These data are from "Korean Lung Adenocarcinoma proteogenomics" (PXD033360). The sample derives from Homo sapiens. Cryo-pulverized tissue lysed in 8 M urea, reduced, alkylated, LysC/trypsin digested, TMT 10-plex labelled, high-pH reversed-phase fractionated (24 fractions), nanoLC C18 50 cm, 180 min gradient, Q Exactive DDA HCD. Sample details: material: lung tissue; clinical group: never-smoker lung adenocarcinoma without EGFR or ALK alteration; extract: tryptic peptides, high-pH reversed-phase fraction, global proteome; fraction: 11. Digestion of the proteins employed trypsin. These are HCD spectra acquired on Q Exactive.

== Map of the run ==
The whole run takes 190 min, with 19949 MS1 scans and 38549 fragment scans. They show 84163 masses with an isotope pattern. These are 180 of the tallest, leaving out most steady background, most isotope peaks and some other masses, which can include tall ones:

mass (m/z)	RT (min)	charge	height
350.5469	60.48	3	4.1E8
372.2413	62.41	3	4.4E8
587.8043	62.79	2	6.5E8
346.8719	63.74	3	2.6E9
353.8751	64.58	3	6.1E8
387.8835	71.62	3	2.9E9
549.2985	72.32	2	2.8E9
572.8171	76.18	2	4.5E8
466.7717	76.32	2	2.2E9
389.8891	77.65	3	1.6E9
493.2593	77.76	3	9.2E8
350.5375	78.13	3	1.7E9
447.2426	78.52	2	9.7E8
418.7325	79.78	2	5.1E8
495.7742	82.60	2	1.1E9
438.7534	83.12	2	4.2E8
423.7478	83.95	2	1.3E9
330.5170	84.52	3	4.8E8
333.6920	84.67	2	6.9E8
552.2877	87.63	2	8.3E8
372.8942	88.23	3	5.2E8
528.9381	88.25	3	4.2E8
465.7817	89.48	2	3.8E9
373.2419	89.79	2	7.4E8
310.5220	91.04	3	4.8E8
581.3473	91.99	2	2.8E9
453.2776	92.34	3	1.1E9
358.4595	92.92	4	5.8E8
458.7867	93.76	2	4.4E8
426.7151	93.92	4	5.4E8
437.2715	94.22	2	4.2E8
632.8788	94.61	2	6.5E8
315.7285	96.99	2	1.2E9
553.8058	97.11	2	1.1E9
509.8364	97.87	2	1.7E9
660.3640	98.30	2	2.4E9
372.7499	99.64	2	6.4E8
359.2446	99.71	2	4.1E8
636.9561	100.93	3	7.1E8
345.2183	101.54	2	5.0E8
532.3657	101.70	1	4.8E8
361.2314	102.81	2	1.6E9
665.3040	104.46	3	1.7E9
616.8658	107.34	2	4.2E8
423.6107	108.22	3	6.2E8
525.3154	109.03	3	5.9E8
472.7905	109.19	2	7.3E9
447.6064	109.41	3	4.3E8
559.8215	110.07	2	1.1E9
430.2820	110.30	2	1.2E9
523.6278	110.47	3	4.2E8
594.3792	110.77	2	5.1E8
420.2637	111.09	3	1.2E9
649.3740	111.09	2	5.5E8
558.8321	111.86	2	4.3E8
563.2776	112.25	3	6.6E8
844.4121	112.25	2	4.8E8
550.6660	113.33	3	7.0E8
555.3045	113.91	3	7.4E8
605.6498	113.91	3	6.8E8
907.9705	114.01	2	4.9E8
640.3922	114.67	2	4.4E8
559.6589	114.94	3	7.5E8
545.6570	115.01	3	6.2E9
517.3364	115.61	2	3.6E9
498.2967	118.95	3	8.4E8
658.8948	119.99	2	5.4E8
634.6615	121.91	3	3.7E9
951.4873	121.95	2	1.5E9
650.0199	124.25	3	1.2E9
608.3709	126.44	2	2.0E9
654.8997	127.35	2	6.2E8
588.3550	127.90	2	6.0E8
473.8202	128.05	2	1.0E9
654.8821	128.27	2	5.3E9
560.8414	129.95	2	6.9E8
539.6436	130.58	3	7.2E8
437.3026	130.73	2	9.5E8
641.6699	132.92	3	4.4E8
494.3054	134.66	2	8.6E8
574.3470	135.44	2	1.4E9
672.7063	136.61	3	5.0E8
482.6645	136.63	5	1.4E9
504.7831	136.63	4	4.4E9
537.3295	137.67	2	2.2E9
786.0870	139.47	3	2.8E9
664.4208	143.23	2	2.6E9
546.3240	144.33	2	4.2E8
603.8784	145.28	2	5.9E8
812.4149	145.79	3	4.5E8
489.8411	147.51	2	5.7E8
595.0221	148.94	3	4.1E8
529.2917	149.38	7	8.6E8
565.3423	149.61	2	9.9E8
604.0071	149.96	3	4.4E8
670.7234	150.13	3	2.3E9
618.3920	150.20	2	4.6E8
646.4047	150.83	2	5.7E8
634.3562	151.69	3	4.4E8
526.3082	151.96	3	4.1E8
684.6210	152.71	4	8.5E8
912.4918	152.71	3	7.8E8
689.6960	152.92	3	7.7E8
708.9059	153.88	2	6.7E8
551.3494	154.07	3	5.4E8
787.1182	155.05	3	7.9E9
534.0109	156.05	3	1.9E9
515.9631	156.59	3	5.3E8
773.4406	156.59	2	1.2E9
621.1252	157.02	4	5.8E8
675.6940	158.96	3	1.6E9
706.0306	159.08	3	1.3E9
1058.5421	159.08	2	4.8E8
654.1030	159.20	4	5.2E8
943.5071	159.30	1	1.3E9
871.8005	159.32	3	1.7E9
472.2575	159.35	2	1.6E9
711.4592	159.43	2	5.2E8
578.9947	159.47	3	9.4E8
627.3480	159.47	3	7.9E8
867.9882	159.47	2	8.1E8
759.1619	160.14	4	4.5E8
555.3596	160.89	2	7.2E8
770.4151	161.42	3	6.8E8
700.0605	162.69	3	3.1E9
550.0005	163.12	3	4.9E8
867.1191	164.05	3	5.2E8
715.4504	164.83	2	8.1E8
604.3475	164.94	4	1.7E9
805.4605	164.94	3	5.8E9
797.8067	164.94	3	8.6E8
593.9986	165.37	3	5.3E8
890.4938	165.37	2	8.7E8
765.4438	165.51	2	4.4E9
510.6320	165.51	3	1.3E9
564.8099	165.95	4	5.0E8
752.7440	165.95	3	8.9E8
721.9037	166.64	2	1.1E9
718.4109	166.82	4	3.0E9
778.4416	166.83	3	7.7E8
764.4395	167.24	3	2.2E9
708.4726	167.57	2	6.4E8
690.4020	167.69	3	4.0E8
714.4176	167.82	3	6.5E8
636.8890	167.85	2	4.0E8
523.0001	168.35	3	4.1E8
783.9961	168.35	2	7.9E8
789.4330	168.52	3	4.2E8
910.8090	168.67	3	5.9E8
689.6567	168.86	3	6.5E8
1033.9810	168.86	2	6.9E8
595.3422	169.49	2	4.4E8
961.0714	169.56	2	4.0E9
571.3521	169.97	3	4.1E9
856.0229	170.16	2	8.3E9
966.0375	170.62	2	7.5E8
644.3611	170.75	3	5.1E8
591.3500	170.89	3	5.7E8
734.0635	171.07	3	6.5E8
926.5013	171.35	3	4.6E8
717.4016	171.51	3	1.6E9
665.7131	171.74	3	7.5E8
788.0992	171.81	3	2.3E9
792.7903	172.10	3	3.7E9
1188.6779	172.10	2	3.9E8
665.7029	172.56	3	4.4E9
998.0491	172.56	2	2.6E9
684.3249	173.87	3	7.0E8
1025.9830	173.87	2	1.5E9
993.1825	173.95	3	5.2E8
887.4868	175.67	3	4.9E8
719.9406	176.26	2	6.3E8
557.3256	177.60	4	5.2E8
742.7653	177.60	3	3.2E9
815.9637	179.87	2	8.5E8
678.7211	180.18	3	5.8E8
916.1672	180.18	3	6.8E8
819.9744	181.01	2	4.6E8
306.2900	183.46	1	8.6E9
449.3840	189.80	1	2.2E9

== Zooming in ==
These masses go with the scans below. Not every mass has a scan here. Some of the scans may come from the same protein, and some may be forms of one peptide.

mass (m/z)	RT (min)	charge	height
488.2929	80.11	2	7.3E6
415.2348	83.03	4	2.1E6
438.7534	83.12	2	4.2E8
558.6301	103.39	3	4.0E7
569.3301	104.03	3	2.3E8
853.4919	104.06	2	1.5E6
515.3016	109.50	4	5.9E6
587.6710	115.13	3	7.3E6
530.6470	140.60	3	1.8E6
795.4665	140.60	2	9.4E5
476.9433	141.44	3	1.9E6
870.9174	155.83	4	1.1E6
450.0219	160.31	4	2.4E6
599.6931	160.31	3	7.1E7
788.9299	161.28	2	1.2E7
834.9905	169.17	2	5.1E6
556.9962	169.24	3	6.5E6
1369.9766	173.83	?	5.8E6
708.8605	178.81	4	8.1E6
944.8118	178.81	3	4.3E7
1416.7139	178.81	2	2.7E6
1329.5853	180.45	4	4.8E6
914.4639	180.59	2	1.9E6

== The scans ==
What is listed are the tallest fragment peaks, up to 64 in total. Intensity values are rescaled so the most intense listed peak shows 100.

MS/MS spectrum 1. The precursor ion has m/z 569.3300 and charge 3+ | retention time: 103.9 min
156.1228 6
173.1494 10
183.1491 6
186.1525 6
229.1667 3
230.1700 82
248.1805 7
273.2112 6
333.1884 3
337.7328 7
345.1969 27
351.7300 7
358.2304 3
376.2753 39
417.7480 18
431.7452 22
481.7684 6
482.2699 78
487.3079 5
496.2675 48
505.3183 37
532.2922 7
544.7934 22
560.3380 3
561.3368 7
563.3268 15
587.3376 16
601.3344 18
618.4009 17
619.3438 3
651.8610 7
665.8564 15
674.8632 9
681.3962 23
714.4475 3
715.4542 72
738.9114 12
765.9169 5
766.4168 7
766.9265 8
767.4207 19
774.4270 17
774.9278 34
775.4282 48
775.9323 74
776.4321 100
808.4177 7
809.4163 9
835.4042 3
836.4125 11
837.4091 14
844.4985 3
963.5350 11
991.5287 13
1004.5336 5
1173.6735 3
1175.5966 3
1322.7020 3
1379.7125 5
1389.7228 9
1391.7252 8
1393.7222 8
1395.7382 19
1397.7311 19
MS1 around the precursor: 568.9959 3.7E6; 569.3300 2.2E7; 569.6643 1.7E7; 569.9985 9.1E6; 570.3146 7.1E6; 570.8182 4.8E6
Ions assigned: 376.2753 y1 +K(tmt) | 505.3183 y2 +E | 618.4009 y3 +L | 715.4542 y4 +P | 358.2304 y4²⁺ | 844.4985 y5 +E | 1004.5336 y6 +C(cam) | 681.3962 y7²⁺ +K(tmt) | 345.1969 b1 +(tmt)-D | 351.7300 b2²⁺ +K(tmt) | 431.7452 b3²⁺ +C(cam) | 991.5287 b4 +E | 496.2675 b4²⁺ | 544.7934 b5²⁺ +P | 601.3344 b6²⁺ +L | 665.8564 b7²⁺ +E | 487.3079 y2-H2O | 963.5350 a4 | 563.3268 parent-H2O³⁺ | 230.1700 whole tag
Putative IDs:
1) (tmt)-DK(tmt)C(cam)EPLEK(tmt): firm, 99%

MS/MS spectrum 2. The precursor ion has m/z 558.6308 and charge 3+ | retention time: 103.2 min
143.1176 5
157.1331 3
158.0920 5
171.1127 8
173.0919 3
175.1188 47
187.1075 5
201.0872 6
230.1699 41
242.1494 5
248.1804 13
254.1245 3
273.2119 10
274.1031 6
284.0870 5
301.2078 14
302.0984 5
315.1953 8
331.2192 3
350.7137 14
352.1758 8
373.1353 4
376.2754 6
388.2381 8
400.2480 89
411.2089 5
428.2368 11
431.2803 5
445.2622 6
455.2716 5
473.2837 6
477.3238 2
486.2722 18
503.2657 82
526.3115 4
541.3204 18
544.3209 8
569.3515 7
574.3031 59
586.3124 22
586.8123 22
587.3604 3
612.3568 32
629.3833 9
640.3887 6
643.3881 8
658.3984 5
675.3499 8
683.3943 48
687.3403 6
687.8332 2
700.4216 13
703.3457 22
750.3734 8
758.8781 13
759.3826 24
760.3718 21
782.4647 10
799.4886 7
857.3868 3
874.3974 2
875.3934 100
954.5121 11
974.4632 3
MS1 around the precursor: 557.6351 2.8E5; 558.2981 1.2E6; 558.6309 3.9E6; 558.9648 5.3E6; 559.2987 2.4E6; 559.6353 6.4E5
Ions assigned: 175.1188 y1 +R | 331.2192 y2 +R | 445.2622 y3 +N | 629.3833 y5 +AL | 315.1953 y5²⁺ | 700.4216 y6 +A | 350.7137 y6²⁺ | 799.4886 y7 +V | 400.2480 y7²⁺ | 486.2722 y9²⁺ +GD | 586.3124 y11²⁺ +AE | 687.3403 y13²⁺ +SD | 301.2078 b1 +(tmt)-A | 388.2381 b2 +S | 503.2657 b3 +D | 574.3031 b4 +A | 703.3457 b5 +E | 760.3718 b6 +G | 875.3934 b7 +D | 974.4632 b8 +V | 158.0920 y1-NH3 | 428.2368 y3-NH3 | 541.3204 y4-NH3 | 612.3568 y5-NH3 | 683.3943 y6-NH3 | 782.4647 y7-NH3 | 954.5121 y9-NH3 | 857.3868 b7-H2O | 273.2119 a1 | 675.3499 a5 | 143.1176 internal-VA-CO | 171.1127 internal-VA | 173.0919 internal-AE-CO | 201.0872 internal-AE | 242.1494 internal-VAA | 274.1031 internal-SDA | 284.0870 internal-EGD-H2O | 302.0984 internal-EGD | 373.1353 internal-DAEG | 455.2716 internal-ALNR | 230.1699 whole tag | 586.8123 y11²⁺ M+1
Putative IDs:
1) (tmt)-ASDAEGDVAALNRR: firm, 99%

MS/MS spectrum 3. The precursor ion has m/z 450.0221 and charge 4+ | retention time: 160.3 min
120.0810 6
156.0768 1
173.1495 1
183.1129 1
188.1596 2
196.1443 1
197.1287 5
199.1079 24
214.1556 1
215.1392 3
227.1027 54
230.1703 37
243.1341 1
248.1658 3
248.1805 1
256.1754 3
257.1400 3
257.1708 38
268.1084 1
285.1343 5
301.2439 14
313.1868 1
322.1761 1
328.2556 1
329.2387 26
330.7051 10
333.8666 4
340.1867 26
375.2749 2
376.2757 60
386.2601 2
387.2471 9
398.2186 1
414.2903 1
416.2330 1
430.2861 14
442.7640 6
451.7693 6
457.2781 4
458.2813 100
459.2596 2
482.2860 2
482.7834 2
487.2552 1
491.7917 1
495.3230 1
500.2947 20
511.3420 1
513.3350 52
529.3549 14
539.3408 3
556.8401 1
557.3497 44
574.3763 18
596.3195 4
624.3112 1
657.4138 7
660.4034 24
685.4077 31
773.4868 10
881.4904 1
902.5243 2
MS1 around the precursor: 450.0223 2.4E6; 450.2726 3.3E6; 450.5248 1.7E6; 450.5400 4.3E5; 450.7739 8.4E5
Ions assigned: 376.2757 y1 +K(tmt) | 513.3350 y2 +H | 257.1708 y2²⁺ | 660.4034 y3 +F | 330.7051 y3²⁺ | 773.4868 y4 +L | 387.2471 y4²⁺ | 902.5243 y5 +E | 451.7693 y5²⁺ | 500.2947 y6²⁺ +P | 333.8666 y6³⁺ | 556.8401 y7²⁺ +L | 329.2387 b1 +(tmt)-V | 458.2813 b2 +E | 557.3497 b3 +V | 685.4077 b4 +Q | 495.3230 y2-H2O | 442.7640 y5-H2O²⁺ | 539.3408 b3-H2O | 301.2439 a1 | 430.2861 a2 | 529.3549 a3 | 657.4138 a4 | 199.1079 internal-PE-CO | 215.1392 internal-EL-CO | 227.1027 internal-PE | 243.1341 internal-EL | 257.1400 internal-FH-CO | 285.1343 internal-FH | 322.1761 internal-LPE-H2O | 340.1867 internal-LPE | 398.2186 internal-LFH | 487.2552 internal-PELF | 624.3112 internal-PELFH | 120.0810 immonium F | 230.1703 whole tag
Putative IDs:
1) (tmt)-VEVQLPELFHK(tmt): firm, 99%

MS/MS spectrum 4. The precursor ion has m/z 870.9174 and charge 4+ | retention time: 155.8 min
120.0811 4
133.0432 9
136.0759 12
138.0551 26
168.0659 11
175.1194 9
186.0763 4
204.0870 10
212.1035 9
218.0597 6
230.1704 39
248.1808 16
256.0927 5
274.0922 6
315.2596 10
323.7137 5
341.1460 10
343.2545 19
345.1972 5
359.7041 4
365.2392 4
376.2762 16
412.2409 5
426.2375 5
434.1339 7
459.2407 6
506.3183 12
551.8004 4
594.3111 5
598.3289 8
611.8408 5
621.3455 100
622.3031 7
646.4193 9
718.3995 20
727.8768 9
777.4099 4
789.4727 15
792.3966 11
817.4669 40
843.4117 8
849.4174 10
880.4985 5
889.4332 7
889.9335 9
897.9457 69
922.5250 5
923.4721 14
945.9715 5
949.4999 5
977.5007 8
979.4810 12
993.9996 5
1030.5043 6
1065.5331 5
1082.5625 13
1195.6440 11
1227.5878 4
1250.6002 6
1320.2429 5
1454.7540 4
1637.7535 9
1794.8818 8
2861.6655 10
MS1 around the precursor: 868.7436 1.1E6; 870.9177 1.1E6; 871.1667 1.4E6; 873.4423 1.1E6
Ions assigned: 376.2762 y1 +K(tmt) | 646.4193 y3 +NR | 323.7137 y3²⁺ | 922.5250 y5 +FE | 1082.5625 y6 +C(cam) | 1195.6440 y7 +L | 598.3289 y7²⁺ | 1454.7540 y9 +C(cam)V | 727.8768 y9²⁺ | 792.3966 y10²⁺ +E | 849.4174 y11²⁺ +N | 1794.8818 y12 +P | 897.9457 y12²⁺ | 979.4810 y13²⁺ +Y | 343.2545 b1 +(tmt)-I | 506.3183 b2 +Y | 621.3455 b3 +D | 718.3995 b4 +P | 817.4669 b5 +V | 977.5007 b6 +C(cam) | 1250.6002 b9 +GTD | 1065.5331 y6-NH3 | 889.4332 y12-NH3²⁺ | 315.2596 a1 | 789.4727 a5 | 949.4999 a6 | 212.1035 internal-PN | 218.0597 internal-C(cam)G | 341.1460 internal-PNE | 434.1339 internal-C(cam)GTD | 120.0811 immonium F | 133.0432 immonium C(cam) | 136.0759 immonium Y | 230.1704 whole tag | 889.9335 y12-NH3²⁺ M+1
Putative IDs:
1) (tmt)-IYDPVC(cam)GTDGNTYPNEC(cam)VLC(cam)FENRK(tmt) at M+1: firm, 98%

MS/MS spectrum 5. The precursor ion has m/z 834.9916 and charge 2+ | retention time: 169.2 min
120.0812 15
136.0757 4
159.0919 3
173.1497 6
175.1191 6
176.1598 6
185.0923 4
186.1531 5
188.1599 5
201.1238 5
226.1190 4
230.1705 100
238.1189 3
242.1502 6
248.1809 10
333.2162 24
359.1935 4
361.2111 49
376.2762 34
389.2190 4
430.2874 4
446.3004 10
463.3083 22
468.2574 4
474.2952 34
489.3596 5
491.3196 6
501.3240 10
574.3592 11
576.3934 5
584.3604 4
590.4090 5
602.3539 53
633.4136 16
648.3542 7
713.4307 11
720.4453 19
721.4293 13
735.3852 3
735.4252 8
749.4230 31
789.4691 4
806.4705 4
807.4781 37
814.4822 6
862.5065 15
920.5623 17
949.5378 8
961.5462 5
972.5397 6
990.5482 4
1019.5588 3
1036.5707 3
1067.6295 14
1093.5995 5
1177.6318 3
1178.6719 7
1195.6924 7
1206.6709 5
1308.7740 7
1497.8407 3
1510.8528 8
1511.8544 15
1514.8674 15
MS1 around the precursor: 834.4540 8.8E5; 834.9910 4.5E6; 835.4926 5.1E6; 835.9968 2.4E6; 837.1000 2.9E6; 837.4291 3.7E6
Ions assigned: 376.2762 y1 +K(tmt) | 463.3083 y2 +S | 576.3934 y3 +L | 633.4136 y4 +G | 720.4453 y5 +S | 807.4781 y6 +S | 920.5623 y7 +I | 1067.6295 y8 +F | 1195.6924 y9 +Q | 1308.7740 y10 +L | 361.2111 b1 +(tmt)-M | 474.2952 b2 +L | 602.3539 b3 +Q | 749.4230 b4 +F | 862.5065 b5 +I | 949.5378 b6 +S | 1036.5707 b7 +S | 1093.5995 b8 +G | 1206.6709 b9 +L | 789.4691 y6-H2O | 1178.6719 y9-NH3 | 333.2162 a1 | 446.3004 a2 | 574.3592 a3 | 721.4293 a4 | 201.1238 internal-IS | 242.1502 internal-LQ | 389.2190 internal-LQF | 120.0812 immonium F | 230.1705 whole tag
Putative IDs:
1) (tmt)-MLQFISSGLSK(tmt): firm, 99%

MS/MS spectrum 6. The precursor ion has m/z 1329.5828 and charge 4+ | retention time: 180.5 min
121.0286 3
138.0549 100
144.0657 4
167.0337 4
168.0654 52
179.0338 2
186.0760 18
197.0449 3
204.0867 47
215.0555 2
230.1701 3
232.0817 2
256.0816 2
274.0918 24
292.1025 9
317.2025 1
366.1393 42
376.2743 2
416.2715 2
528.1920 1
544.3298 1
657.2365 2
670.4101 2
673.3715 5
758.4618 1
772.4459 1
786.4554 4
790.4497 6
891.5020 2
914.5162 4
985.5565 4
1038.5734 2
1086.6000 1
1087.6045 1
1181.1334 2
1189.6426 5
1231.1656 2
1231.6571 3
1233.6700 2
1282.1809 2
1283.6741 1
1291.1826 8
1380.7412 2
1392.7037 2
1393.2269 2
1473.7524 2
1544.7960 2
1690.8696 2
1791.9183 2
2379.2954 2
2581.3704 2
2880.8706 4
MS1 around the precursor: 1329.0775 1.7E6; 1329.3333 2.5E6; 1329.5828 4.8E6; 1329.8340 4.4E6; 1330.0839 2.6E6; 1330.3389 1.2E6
Ions assigned: 376.2743 y1 +K(tmt) | 317.2025 b1 +(tmt)-S | 416.2715 b2 +V | 544.3298 b3 +Q | 673.3715 b4 +E | 786.4554 b5 +I | 914.5162 b6 +Q | 985.5565 b7 +A | 1086.6000 b8 +T | 1233.6700 b9 +F | 1380.7412 b10 +F | 1690.8696 b12 +YF | 1791.9183 b13 +T | 670.4101 y4-H2O | 758.4618 a5 | 138.0549 HexNAc fragment | 144.0657 HexNAc fragment | 168.0654 HexNAc-2H2O | 186.0760 HexNAc-H2O | 204.0867 HexNAc | 274.0918 NeuAc-H2O | 292.1025 NeuAc | 366.1393 HexHexNAc | 528.1920 Hex2HexNAc | 657.2365 HexHexNAcNeuAc | 1189.6426 Y0²⁺ | 1291.1826 Y1²⁺ | 1473.7524 Y3²⁺ | 2581.3704 Y1 | 230.1701 whole tag | 1087.6045 b8 M+1
Putative IDs:
1) (tmt)-SVQEIQATFFYFTPN(HexNAc6Hex7NeuAc2)K(tmt) at M+2: good, 90%

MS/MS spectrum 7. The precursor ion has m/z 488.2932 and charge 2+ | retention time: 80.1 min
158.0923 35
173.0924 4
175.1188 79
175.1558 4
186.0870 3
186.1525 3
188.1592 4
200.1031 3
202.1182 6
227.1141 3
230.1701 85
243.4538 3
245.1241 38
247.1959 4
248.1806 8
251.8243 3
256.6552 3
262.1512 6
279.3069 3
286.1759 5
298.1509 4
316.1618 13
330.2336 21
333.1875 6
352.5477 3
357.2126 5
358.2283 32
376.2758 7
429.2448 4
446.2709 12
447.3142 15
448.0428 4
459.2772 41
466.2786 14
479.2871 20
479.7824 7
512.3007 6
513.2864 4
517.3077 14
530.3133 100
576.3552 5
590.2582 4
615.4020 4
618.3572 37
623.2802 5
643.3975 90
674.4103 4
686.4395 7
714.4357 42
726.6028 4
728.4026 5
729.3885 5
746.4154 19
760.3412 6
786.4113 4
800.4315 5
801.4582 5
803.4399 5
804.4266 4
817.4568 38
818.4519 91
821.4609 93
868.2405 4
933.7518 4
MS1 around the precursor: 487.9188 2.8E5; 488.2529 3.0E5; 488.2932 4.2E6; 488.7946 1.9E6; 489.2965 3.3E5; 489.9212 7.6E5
Ions assigned: 175.1188 y1 +R | 262.1512 y2 +S | 333.1875 y3 +A | 446.2709 y4 +L | 517.3077 y5 +A | 618.3572 y6 +T | 358.2283 b1 +(tmt)-Q | 459.2772 b2 +T | 530.3133 b3 +A | 643.3975 b4 +L | 714.4357 b5 +A | 801.4582 b6 +S | 158.0923 y1-NH3 | 245.1241 y2-NH3 | 316.1618 y3-NH3 | 429.2448 y4-NH3 | 512.3007 b3-H2O | 513.2864 b3-NH3 | 330.2336 a1 | 615.4020 a4 | 686.4395 a5 | 479.2871 parent-H2O²⁺ | 479.7824 parent-NH3²⁺ | 173.0924 internal-TA | 286.1759 internal-TAL | 357.2126 internal-TALA | 230.1701 whole tag
Putative IDs:
1) (tmt)-QTALASR: firm, 99%

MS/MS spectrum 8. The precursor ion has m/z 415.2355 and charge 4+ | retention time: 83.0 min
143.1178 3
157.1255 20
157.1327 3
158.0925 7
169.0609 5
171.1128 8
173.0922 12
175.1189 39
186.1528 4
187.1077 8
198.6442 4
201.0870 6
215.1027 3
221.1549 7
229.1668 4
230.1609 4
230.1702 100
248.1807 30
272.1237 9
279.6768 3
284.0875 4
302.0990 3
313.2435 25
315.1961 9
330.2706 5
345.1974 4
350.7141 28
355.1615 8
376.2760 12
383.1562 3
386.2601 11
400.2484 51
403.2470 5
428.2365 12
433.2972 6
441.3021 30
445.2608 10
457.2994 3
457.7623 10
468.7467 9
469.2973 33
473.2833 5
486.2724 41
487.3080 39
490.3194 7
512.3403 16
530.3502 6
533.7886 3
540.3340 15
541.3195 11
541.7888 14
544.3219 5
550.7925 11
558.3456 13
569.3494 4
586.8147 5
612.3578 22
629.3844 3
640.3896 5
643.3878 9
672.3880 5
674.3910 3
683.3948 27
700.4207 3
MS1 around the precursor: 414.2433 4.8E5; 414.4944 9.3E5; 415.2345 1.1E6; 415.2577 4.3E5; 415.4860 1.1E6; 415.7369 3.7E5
Ions assigned: 175.1189 y1 +R | 445.2608 y3 +NR | 629.3844 y5 +AL | 315.1961 y5²⁺ | 700.4207 y6 +A | 350.7141 y6²⁺ | 400.2484 y7²⁺ +V | 457.7623 y8²⁺ +D | 486.2724 y9²⁺ +G | 487.3080 b2 +EK(tmt) | 558.3456 b3 +A | 279.6768 b3²⁺ | 550.7925 b9²⁺ | 158.0925 y1-NH3 | 428.2365 y3-NH3 | 612.3578 y5-NH3 | 683.3948 y6-NH3 | 469.2973 b2-H2O | 540.3340 b3-H2O | 541.3195 b3-NH3 | 541.7888 b9-H2O²⁺ | 530.3502 a3 | 143.1178 internal-VA-CO | 171.1128 internal-VA | 173.0922 internal-AE-CO | 187.1077 internal-DV-CO | 201.0870 internal-AE | 215.1027 internal-DV | 272.1237 internal-GDV | 284.0875 internal-EGD-H2O | 302.0990 internal-EGD | 230.1702 whole tag
Putative IDs:
1) EK(tmt)AEGDVAALNRR: firm, 99%

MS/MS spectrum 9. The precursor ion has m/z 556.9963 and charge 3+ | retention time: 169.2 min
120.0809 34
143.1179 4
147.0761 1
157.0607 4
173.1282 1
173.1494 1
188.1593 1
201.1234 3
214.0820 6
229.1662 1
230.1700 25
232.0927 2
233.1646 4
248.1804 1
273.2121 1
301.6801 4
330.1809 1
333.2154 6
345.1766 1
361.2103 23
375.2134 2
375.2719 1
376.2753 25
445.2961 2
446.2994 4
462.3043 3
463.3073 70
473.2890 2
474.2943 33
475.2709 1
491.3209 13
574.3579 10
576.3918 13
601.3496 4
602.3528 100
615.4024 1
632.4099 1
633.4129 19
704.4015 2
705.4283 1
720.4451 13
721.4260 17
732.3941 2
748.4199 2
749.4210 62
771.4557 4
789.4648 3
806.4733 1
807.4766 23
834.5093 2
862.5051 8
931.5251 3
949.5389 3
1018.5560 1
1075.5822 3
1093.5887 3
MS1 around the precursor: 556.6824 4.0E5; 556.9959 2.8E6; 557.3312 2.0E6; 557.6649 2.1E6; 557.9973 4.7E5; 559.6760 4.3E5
Same neutral mass as scan 5, at another charge and at about the same time. Recurring here: scan 5's b6, b8, y1, y2, y3, y4, y5 and y6.
Ions assigned: 376.2753 y1 +K(tmt) | 463.3073 y2 +S | 576.3918 y3 +L | 633.4129 y4 +G | 720.4451 y5 +S | 807.4766 y6 +S | 361.2103 b1 +(tmt)-M | 474.2943 b2 +L | 602.3528 b3 +Q | 749.4210 b4 +F | 862.5051 b5 +I | 949.5389 b6 +S | 1093.5887 b8 +SG | 445.2961 y2-H2O | 615.4024 y4-H2O | 789.4648 y6-H2O | 732.3941 b4-NH3 | 931.5251 b6-H2O | 1018.5560 b7-H2O | 1075.5822 b8-H2O | 333.2154 a1 | 446.2994 a2 | 574.3579 a3 | 721.4260 a4 | 834.5093 a5 | 173.1282 internal-IS-CO | 201.1234 internal-IS | 214.0820 internal-SSG-H2O | 232.0927 internal-SSG | 345.1766 internal-ISSG | 120.0809 immonium F | 230.1700 whole tag
Putative IDs:
1) (tmt)-MLQFISSGLSK(tmt): firm, 99%

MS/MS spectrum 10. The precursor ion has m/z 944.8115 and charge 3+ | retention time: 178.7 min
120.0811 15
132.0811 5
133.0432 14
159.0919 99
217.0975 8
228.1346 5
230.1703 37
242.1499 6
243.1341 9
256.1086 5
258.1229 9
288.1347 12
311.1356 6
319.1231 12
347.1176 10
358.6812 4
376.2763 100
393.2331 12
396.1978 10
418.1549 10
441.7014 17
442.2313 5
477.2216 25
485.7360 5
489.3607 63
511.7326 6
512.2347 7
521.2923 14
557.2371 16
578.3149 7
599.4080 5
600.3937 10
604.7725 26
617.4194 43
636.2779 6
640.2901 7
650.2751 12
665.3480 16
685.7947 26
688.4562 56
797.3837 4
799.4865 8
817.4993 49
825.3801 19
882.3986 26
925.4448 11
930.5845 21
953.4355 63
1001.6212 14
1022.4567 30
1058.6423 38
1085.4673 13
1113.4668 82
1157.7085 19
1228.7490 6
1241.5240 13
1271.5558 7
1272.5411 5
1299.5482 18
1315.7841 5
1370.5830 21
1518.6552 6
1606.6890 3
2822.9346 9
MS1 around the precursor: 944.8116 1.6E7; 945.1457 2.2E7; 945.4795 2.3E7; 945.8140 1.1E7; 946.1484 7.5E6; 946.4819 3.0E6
Ions assigned: 376.2763 y1 +K(tmt) | 489.3607 y2 +L | 617.4194 y3 +Q | 688.4562 y4 +A | 817.4993 y5 +E | 930.5845 y6 +L | 1001.6212 y7 +A | 1058.6423 y8 +G | 1157.7085 y9 +V | 1228.7490 y10 +A | 1315.7841 y11 +S | 393.2331 b1 +(tmt)-Y | 521.2923 b2 +Q | 578.3149 b3 +G | 665.3480 b4 +S | 825.3801 b5 +C(cam) | 882.3986 b6 +G | 953.4355 b7 +A | 1113.4668 b8 +C(cam) | 1299.5482 b9 +W | 1370.5830 b10 +A | 599.4080 y3-H2O | 600.3937 y3-NH3 | 799.4865 y5-H2O | 797.3837 a5 | 925.4448 a7 | 1085.4673 a8 | 1271.5558 a9 | 228.1346 internal-AVG | 242.1499 internal-QL | 243.1341 internal-LE | 258.1229 internal-WA | 319.1231 internal-C(cam)W-CO | 347.1176 internal-C(cam)W | 418.1549 internal-AC(cam)W | 442.2313 internal-LEAQ | 120.0811 immonium F | 133.0432 immonium C(cam) | 159.0919 immonium W | 230.1703 whole tag
Putative IDs:
1) (tmt)-YQGSC(cam)GAC(cam)WAFSAVGALEAQLK(tmt): firm, 99%

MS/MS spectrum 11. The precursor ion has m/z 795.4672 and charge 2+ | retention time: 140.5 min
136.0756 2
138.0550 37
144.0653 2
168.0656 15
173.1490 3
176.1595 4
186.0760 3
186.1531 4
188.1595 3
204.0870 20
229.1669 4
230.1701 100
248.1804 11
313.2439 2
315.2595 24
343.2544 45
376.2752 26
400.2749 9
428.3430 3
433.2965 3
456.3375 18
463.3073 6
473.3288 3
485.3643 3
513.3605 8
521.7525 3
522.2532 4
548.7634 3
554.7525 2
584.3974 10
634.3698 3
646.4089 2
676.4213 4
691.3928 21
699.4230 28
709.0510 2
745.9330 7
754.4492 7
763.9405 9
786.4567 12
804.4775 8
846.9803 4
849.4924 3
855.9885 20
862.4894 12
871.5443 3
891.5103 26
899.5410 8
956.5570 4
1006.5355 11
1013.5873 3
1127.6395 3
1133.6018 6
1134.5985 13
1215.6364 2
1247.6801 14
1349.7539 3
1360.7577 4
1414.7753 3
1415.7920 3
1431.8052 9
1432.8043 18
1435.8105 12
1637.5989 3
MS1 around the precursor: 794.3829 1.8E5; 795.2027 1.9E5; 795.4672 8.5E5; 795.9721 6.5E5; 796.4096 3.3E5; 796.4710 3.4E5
Ions assigned: 376.2752 y1 +K(tmt) | 463.3073 y2 +S | 634.3698 y4 +GN | 691.3928 y5 +G | 804.4775 y6 +L | 891.5103 y7 +S | 1006.5355 y8 +D | 1134.5985 y9 +Q | 1247.6801 y10 +L | 343.2544 b1 +(tmt)-L | 456.3375 b2 +L | 584.3974 b3 +Q | 699.4230 b4 +D | 786.4567 b5 +S | 899.5410 b6 +L | 956.5570 b7 +G | 1013.5873 b8 +G | 315.2595 a1 | 428.3430 a2 | 871.5443 a6 | 230.1701 whole tag
Putative IDs:
1) (tmt)-LLQDSLGGNSK(tmt): firm, 99%

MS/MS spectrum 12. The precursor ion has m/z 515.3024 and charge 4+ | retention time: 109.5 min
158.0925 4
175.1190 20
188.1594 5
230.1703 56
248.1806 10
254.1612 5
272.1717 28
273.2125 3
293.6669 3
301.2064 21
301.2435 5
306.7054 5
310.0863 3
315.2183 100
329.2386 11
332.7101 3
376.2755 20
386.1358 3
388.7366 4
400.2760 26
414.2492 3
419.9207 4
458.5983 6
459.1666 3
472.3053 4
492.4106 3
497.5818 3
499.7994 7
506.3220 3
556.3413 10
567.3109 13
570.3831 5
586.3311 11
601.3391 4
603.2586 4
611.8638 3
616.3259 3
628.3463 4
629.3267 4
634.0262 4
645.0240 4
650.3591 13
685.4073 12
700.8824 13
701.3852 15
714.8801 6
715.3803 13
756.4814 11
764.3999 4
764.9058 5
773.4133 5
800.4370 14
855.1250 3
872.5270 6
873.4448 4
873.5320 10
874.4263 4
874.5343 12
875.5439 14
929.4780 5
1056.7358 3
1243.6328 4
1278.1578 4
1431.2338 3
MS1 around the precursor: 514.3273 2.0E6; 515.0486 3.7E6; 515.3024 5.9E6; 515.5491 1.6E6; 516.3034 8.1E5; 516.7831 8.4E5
Ions assigned: 376.2755 y1 +K(tmt) | 315.2183 y3²⁺ +PR | 419.9207 y8³⁺ | 586.3311 y13³⁺ | 301.2064 b1 +(tmt)-A | 400.2760 b2 +V | 570.3831 b4 +LG | 685.4073 b5 +D | 800.4370 b6 +D | 929.4780 b7 +E | 650.3591 b10²⁺ +ITR | 714.8801 b11²⁺ +E | 306.7054 y3-NH3²⁺ | 499.7994 y6-NH3²⁺ | 556.3413 y7-NH3²⁺ | 764.3999 y11-NH3²⁺ | 273.2125 a1 | 254.1612 internal-PR | 230.1703 whole tag | 715.3803 b11²⁺ M+1 | 764.9058 y11-NH3²⁺ M+1
Putative IDs:
1) (tmt)-AVLGDDEITREPRK(tmt) at M+1: firm, 99%

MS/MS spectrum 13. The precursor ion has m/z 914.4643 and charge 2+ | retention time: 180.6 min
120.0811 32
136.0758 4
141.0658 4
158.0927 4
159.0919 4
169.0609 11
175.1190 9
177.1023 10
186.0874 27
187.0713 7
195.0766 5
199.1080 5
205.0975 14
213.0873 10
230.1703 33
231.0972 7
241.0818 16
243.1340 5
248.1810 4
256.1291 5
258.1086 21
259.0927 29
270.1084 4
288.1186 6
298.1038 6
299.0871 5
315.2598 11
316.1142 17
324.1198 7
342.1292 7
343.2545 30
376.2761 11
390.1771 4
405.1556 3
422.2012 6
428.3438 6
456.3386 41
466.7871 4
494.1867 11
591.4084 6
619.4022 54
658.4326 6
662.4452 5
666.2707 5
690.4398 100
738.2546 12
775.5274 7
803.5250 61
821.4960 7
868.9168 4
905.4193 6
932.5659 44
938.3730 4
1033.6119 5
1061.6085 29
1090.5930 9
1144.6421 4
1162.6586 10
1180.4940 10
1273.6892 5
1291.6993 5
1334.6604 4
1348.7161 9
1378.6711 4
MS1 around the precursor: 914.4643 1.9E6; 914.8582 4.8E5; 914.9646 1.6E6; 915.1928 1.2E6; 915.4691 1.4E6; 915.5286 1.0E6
Ions assigned: 666.2707 y6 | 343.2545 b1 +(tmt)-L | 456.3386 b2 +L | 619.4022 b3 +Y | 690.4398 b4 +A | 803.5250 b5 +I | 932.5659 b6 +E | 1061.6085 b7 +E | 1162.6586 b8 +T | 1291.6993 b9 +E | 1348.7161 b10 +G | 258.1086 y2-H2O | 259.0927 y2-NH3 | 316.1142 y3-NH3 | 1144.6421 b8-H2O | 1273.6892 b9-H2O | 315.2598 a1 | 428.3438 a2 | 591.4084 a3 | 662.4452 a4 | 775.5274 a5 | 1033.6119 a7 | 158.0927 internal-GQ-CO | 169.0609 internal-EG-H2O | 177.1023 internal-GF-CO | 186.0874 internal-GQ | 187.0713 internal-EG | 205.0975 internal-GF | 213.0873 internal-ET-H2O | 231.0972 internal-ET | 243.1340 internal-IE | 270.1084 internal-TEG-H2O | 288.1186 internal-TEG | 390.1771 internal-GFGQ | 120.0811 immonium F | 136.0758 immonium Y | 230.1703 whole tag
Putative IDs:
1) (tmt)-LLYAIEETEGFGQE: firm, 99%

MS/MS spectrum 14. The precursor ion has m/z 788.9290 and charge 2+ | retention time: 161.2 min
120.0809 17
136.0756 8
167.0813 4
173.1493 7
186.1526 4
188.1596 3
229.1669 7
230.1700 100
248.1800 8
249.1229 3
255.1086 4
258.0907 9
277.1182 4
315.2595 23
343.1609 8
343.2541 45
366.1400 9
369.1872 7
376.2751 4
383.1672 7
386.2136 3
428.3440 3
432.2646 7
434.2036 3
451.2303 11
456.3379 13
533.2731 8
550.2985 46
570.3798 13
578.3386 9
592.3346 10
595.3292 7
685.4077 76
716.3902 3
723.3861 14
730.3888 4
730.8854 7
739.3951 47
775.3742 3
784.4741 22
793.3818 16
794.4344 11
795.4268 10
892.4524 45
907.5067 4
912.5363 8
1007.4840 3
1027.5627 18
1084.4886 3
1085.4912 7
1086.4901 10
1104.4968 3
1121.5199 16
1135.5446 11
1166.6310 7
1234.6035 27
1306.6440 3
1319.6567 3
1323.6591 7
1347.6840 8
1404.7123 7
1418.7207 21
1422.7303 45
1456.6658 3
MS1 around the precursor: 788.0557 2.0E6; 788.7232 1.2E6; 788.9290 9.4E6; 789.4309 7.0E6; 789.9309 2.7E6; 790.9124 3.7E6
Ions assigned: 550.2985 y4 | 793.3818 y6 +QD | 892.4524 y7 +V | 1007.4840 y8 +D | 1121.5199 y9 +N | 1234.6035 y10 +L | 343.2541 b1 +(tmt)-I | 456.3379 b2 +L | 570.3798 b3 +N | 685.4077 b4 +D | 784.4741 b5 +V | 912.5363 b6 +Q | 1027.5627 b7 +D | 592.3346 b8²⁺ +R | 730.3888 b10²⁺ +FE | 533.2731 y4-NH3 | 775.3742 y6-H2O | 1104.4968 y9-NH3 | 1166.6310 b8-NH3 | 315.2595 a1 | 428.3440 a2 | 249.1229 internal-FE-CO | 277.1182 internal-FE | 343.1609 internal-LND | 120.0809 immonium F | 230.1700 whole tag
Putative IDs:
1) (tmt)-ILNDVQDRFEV: firm, 99%

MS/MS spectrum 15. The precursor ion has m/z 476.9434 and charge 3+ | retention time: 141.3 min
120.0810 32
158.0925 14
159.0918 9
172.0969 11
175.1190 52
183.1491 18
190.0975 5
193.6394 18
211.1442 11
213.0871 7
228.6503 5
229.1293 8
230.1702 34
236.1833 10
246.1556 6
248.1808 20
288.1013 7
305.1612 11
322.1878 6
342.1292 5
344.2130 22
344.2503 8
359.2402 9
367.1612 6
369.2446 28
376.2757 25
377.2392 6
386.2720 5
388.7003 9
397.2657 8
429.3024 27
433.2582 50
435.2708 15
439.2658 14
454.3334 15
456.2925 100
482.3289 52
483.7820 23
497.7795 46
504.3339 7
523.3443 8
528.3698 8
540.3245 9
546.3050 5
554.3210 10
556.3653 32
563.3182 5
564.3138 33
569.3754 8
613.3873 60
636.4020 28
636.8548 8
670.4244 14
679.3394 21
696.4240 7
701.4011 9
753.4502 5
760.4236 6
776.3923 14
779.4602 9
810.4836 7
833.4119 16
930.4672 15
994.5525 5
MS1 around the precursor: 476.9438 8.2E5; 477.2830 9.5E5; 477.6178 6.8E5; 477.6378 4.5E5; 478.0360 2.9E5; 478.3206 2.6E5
Ions assigned: 175.1190 y1 +R | 322.1878 y2 +F | 435.2708 y3 +L | 564.3138 y4 +E | 679.3394 y5 +D | 776.3923 y6 +P | 388.7003 y6²⁺ | 833.4119 y7 +G | 930.4672 y8 +P | 386.2720 b1 +(tmt)-R | 193.6394 b1²⁺ | 433.2582 b6²⁺ | 994.5525 b7 +E | 497.7795 b7²⁺ | 554.3210 b8²⁺ +L | 158.0925 y1-NH3 | 305.1612 y2-NH3 | 546.3050 y4-H2O | 482.3289 b2-NH3 | 636.4020 b4-NH3 | 183.1491 internal-LP-CO | 211.1442 internal-LP | 213.0871 internal-PD | 342.1292 internal-PDE | 367.1612 internal-PGPD | 120.0810 immonium F | 230.1702 whole tag
Putative IDs:
1) (tmt)-RLPGPDELFR: firm, 99%

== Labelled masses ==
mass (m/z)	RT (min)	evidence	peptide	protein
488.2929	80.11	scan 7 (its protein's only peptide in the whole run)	(tmt)-QTALASR	EIF3CL (or a close relative) (rests on one peptide)
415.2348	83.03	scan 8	EK(tmt)AEGDVAALNRR	TPM4
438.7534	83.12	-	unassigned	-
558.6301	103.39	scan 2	(tmt)-ASDAEGDVAALNRR	a variant or close relative of TPM4
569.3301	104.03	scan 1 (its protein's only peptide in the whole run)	(tmt)-DK(tmt)C(cam)EPLEK(tmt)	ORM2 (or a close relative) (rests on one peptide)
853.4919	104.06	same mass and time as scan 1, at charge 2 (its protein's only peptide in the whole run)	(tmt)-DK(tmt)C(cam)EPLEK(tmt)	ORM2 (or a close relative) (rests on one peptide)
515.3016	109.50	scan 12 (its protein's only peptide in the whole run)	(tmt)-AVLGDDEITREPRK(tmt) at M+1	DLG1 (rests on one peptide)
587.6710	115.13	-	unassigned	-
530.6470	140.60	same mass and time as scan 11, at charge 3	(tmt)-LLQDSLGGNSK(tmt)	KIF3A
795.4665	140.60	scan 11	(tmt)-LLQDSLGGNSK(tmt)	KIF3A
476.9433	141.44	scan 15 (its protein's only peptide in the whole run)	(tmt)-RLPGPDELFR	C1orf52 (rests on one peptide)
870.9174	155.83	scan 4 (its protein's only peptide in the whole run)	(tmt)-IYDPVC(cam)GTDGNTYPNEC(cam)VLC(cam)FENRK(tmt) at M+1	SPINK1 (rests on one peptide)
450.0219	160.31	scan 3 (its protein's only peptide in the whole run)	(tmt)-VEVQLPELFHK(tmt)	KCNAB2 (rests on one peptide)
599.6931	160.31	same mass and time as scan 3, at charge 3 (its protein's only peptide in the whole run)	(tmt)-VEVQLPELFHK(tmt)	KCNAB2 (rests on one peptide)
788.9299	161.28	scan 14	(tmt)-ILNDVQDRFEV	DDX39B (or a close relative)
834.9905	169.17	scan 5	(tmt)-MLQFISSGLSK(tmt)	ACO2
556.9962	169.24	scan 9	(tmt)-MLQFISSGLSK(tmt)	ACO2
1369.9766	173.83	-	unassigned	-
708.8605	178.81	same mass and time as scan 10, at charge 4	(tmt)-YQGSC(cam)GAC(cam)WAFSAVGALEAQLK(tmt)	CTSS
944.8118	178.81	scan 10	(tmt)-YQGSC(cam)GAC(cam)WAFSAVGALEAQLK(tmt)	CTSS
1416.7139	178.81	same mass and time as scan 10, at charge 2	(tmt)-YQGSC(cam)GAC(cam)WAFSAVGALEAQLK(tmt)	CTSS
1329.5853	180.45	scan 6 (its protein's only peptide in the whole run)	(tmt)-SVQEIQATFFYFTPN(HexNAc6Hex7NeuAc2)K(tmt) at M+2	ORM2 (or a close relative) (rests on one peptide)
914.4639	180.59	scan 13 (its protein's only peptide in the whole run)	(tmt)-LLYAIEETEGFGQE	WWP2 (rests on one peptide)

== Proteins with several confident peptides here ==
- Scans 1 and 6: 2 peptides of Alpha-1-acid glycoprotein 2 (ORM2, P19652). These scans cover residues 58-73 and 181-188 of its 201 residues. Each could also come from a close relative.
- Scans 2 and 8: 2 peptides of Tropomyosin alpha-4 chain (TPM4, P67936) or of its close relatives.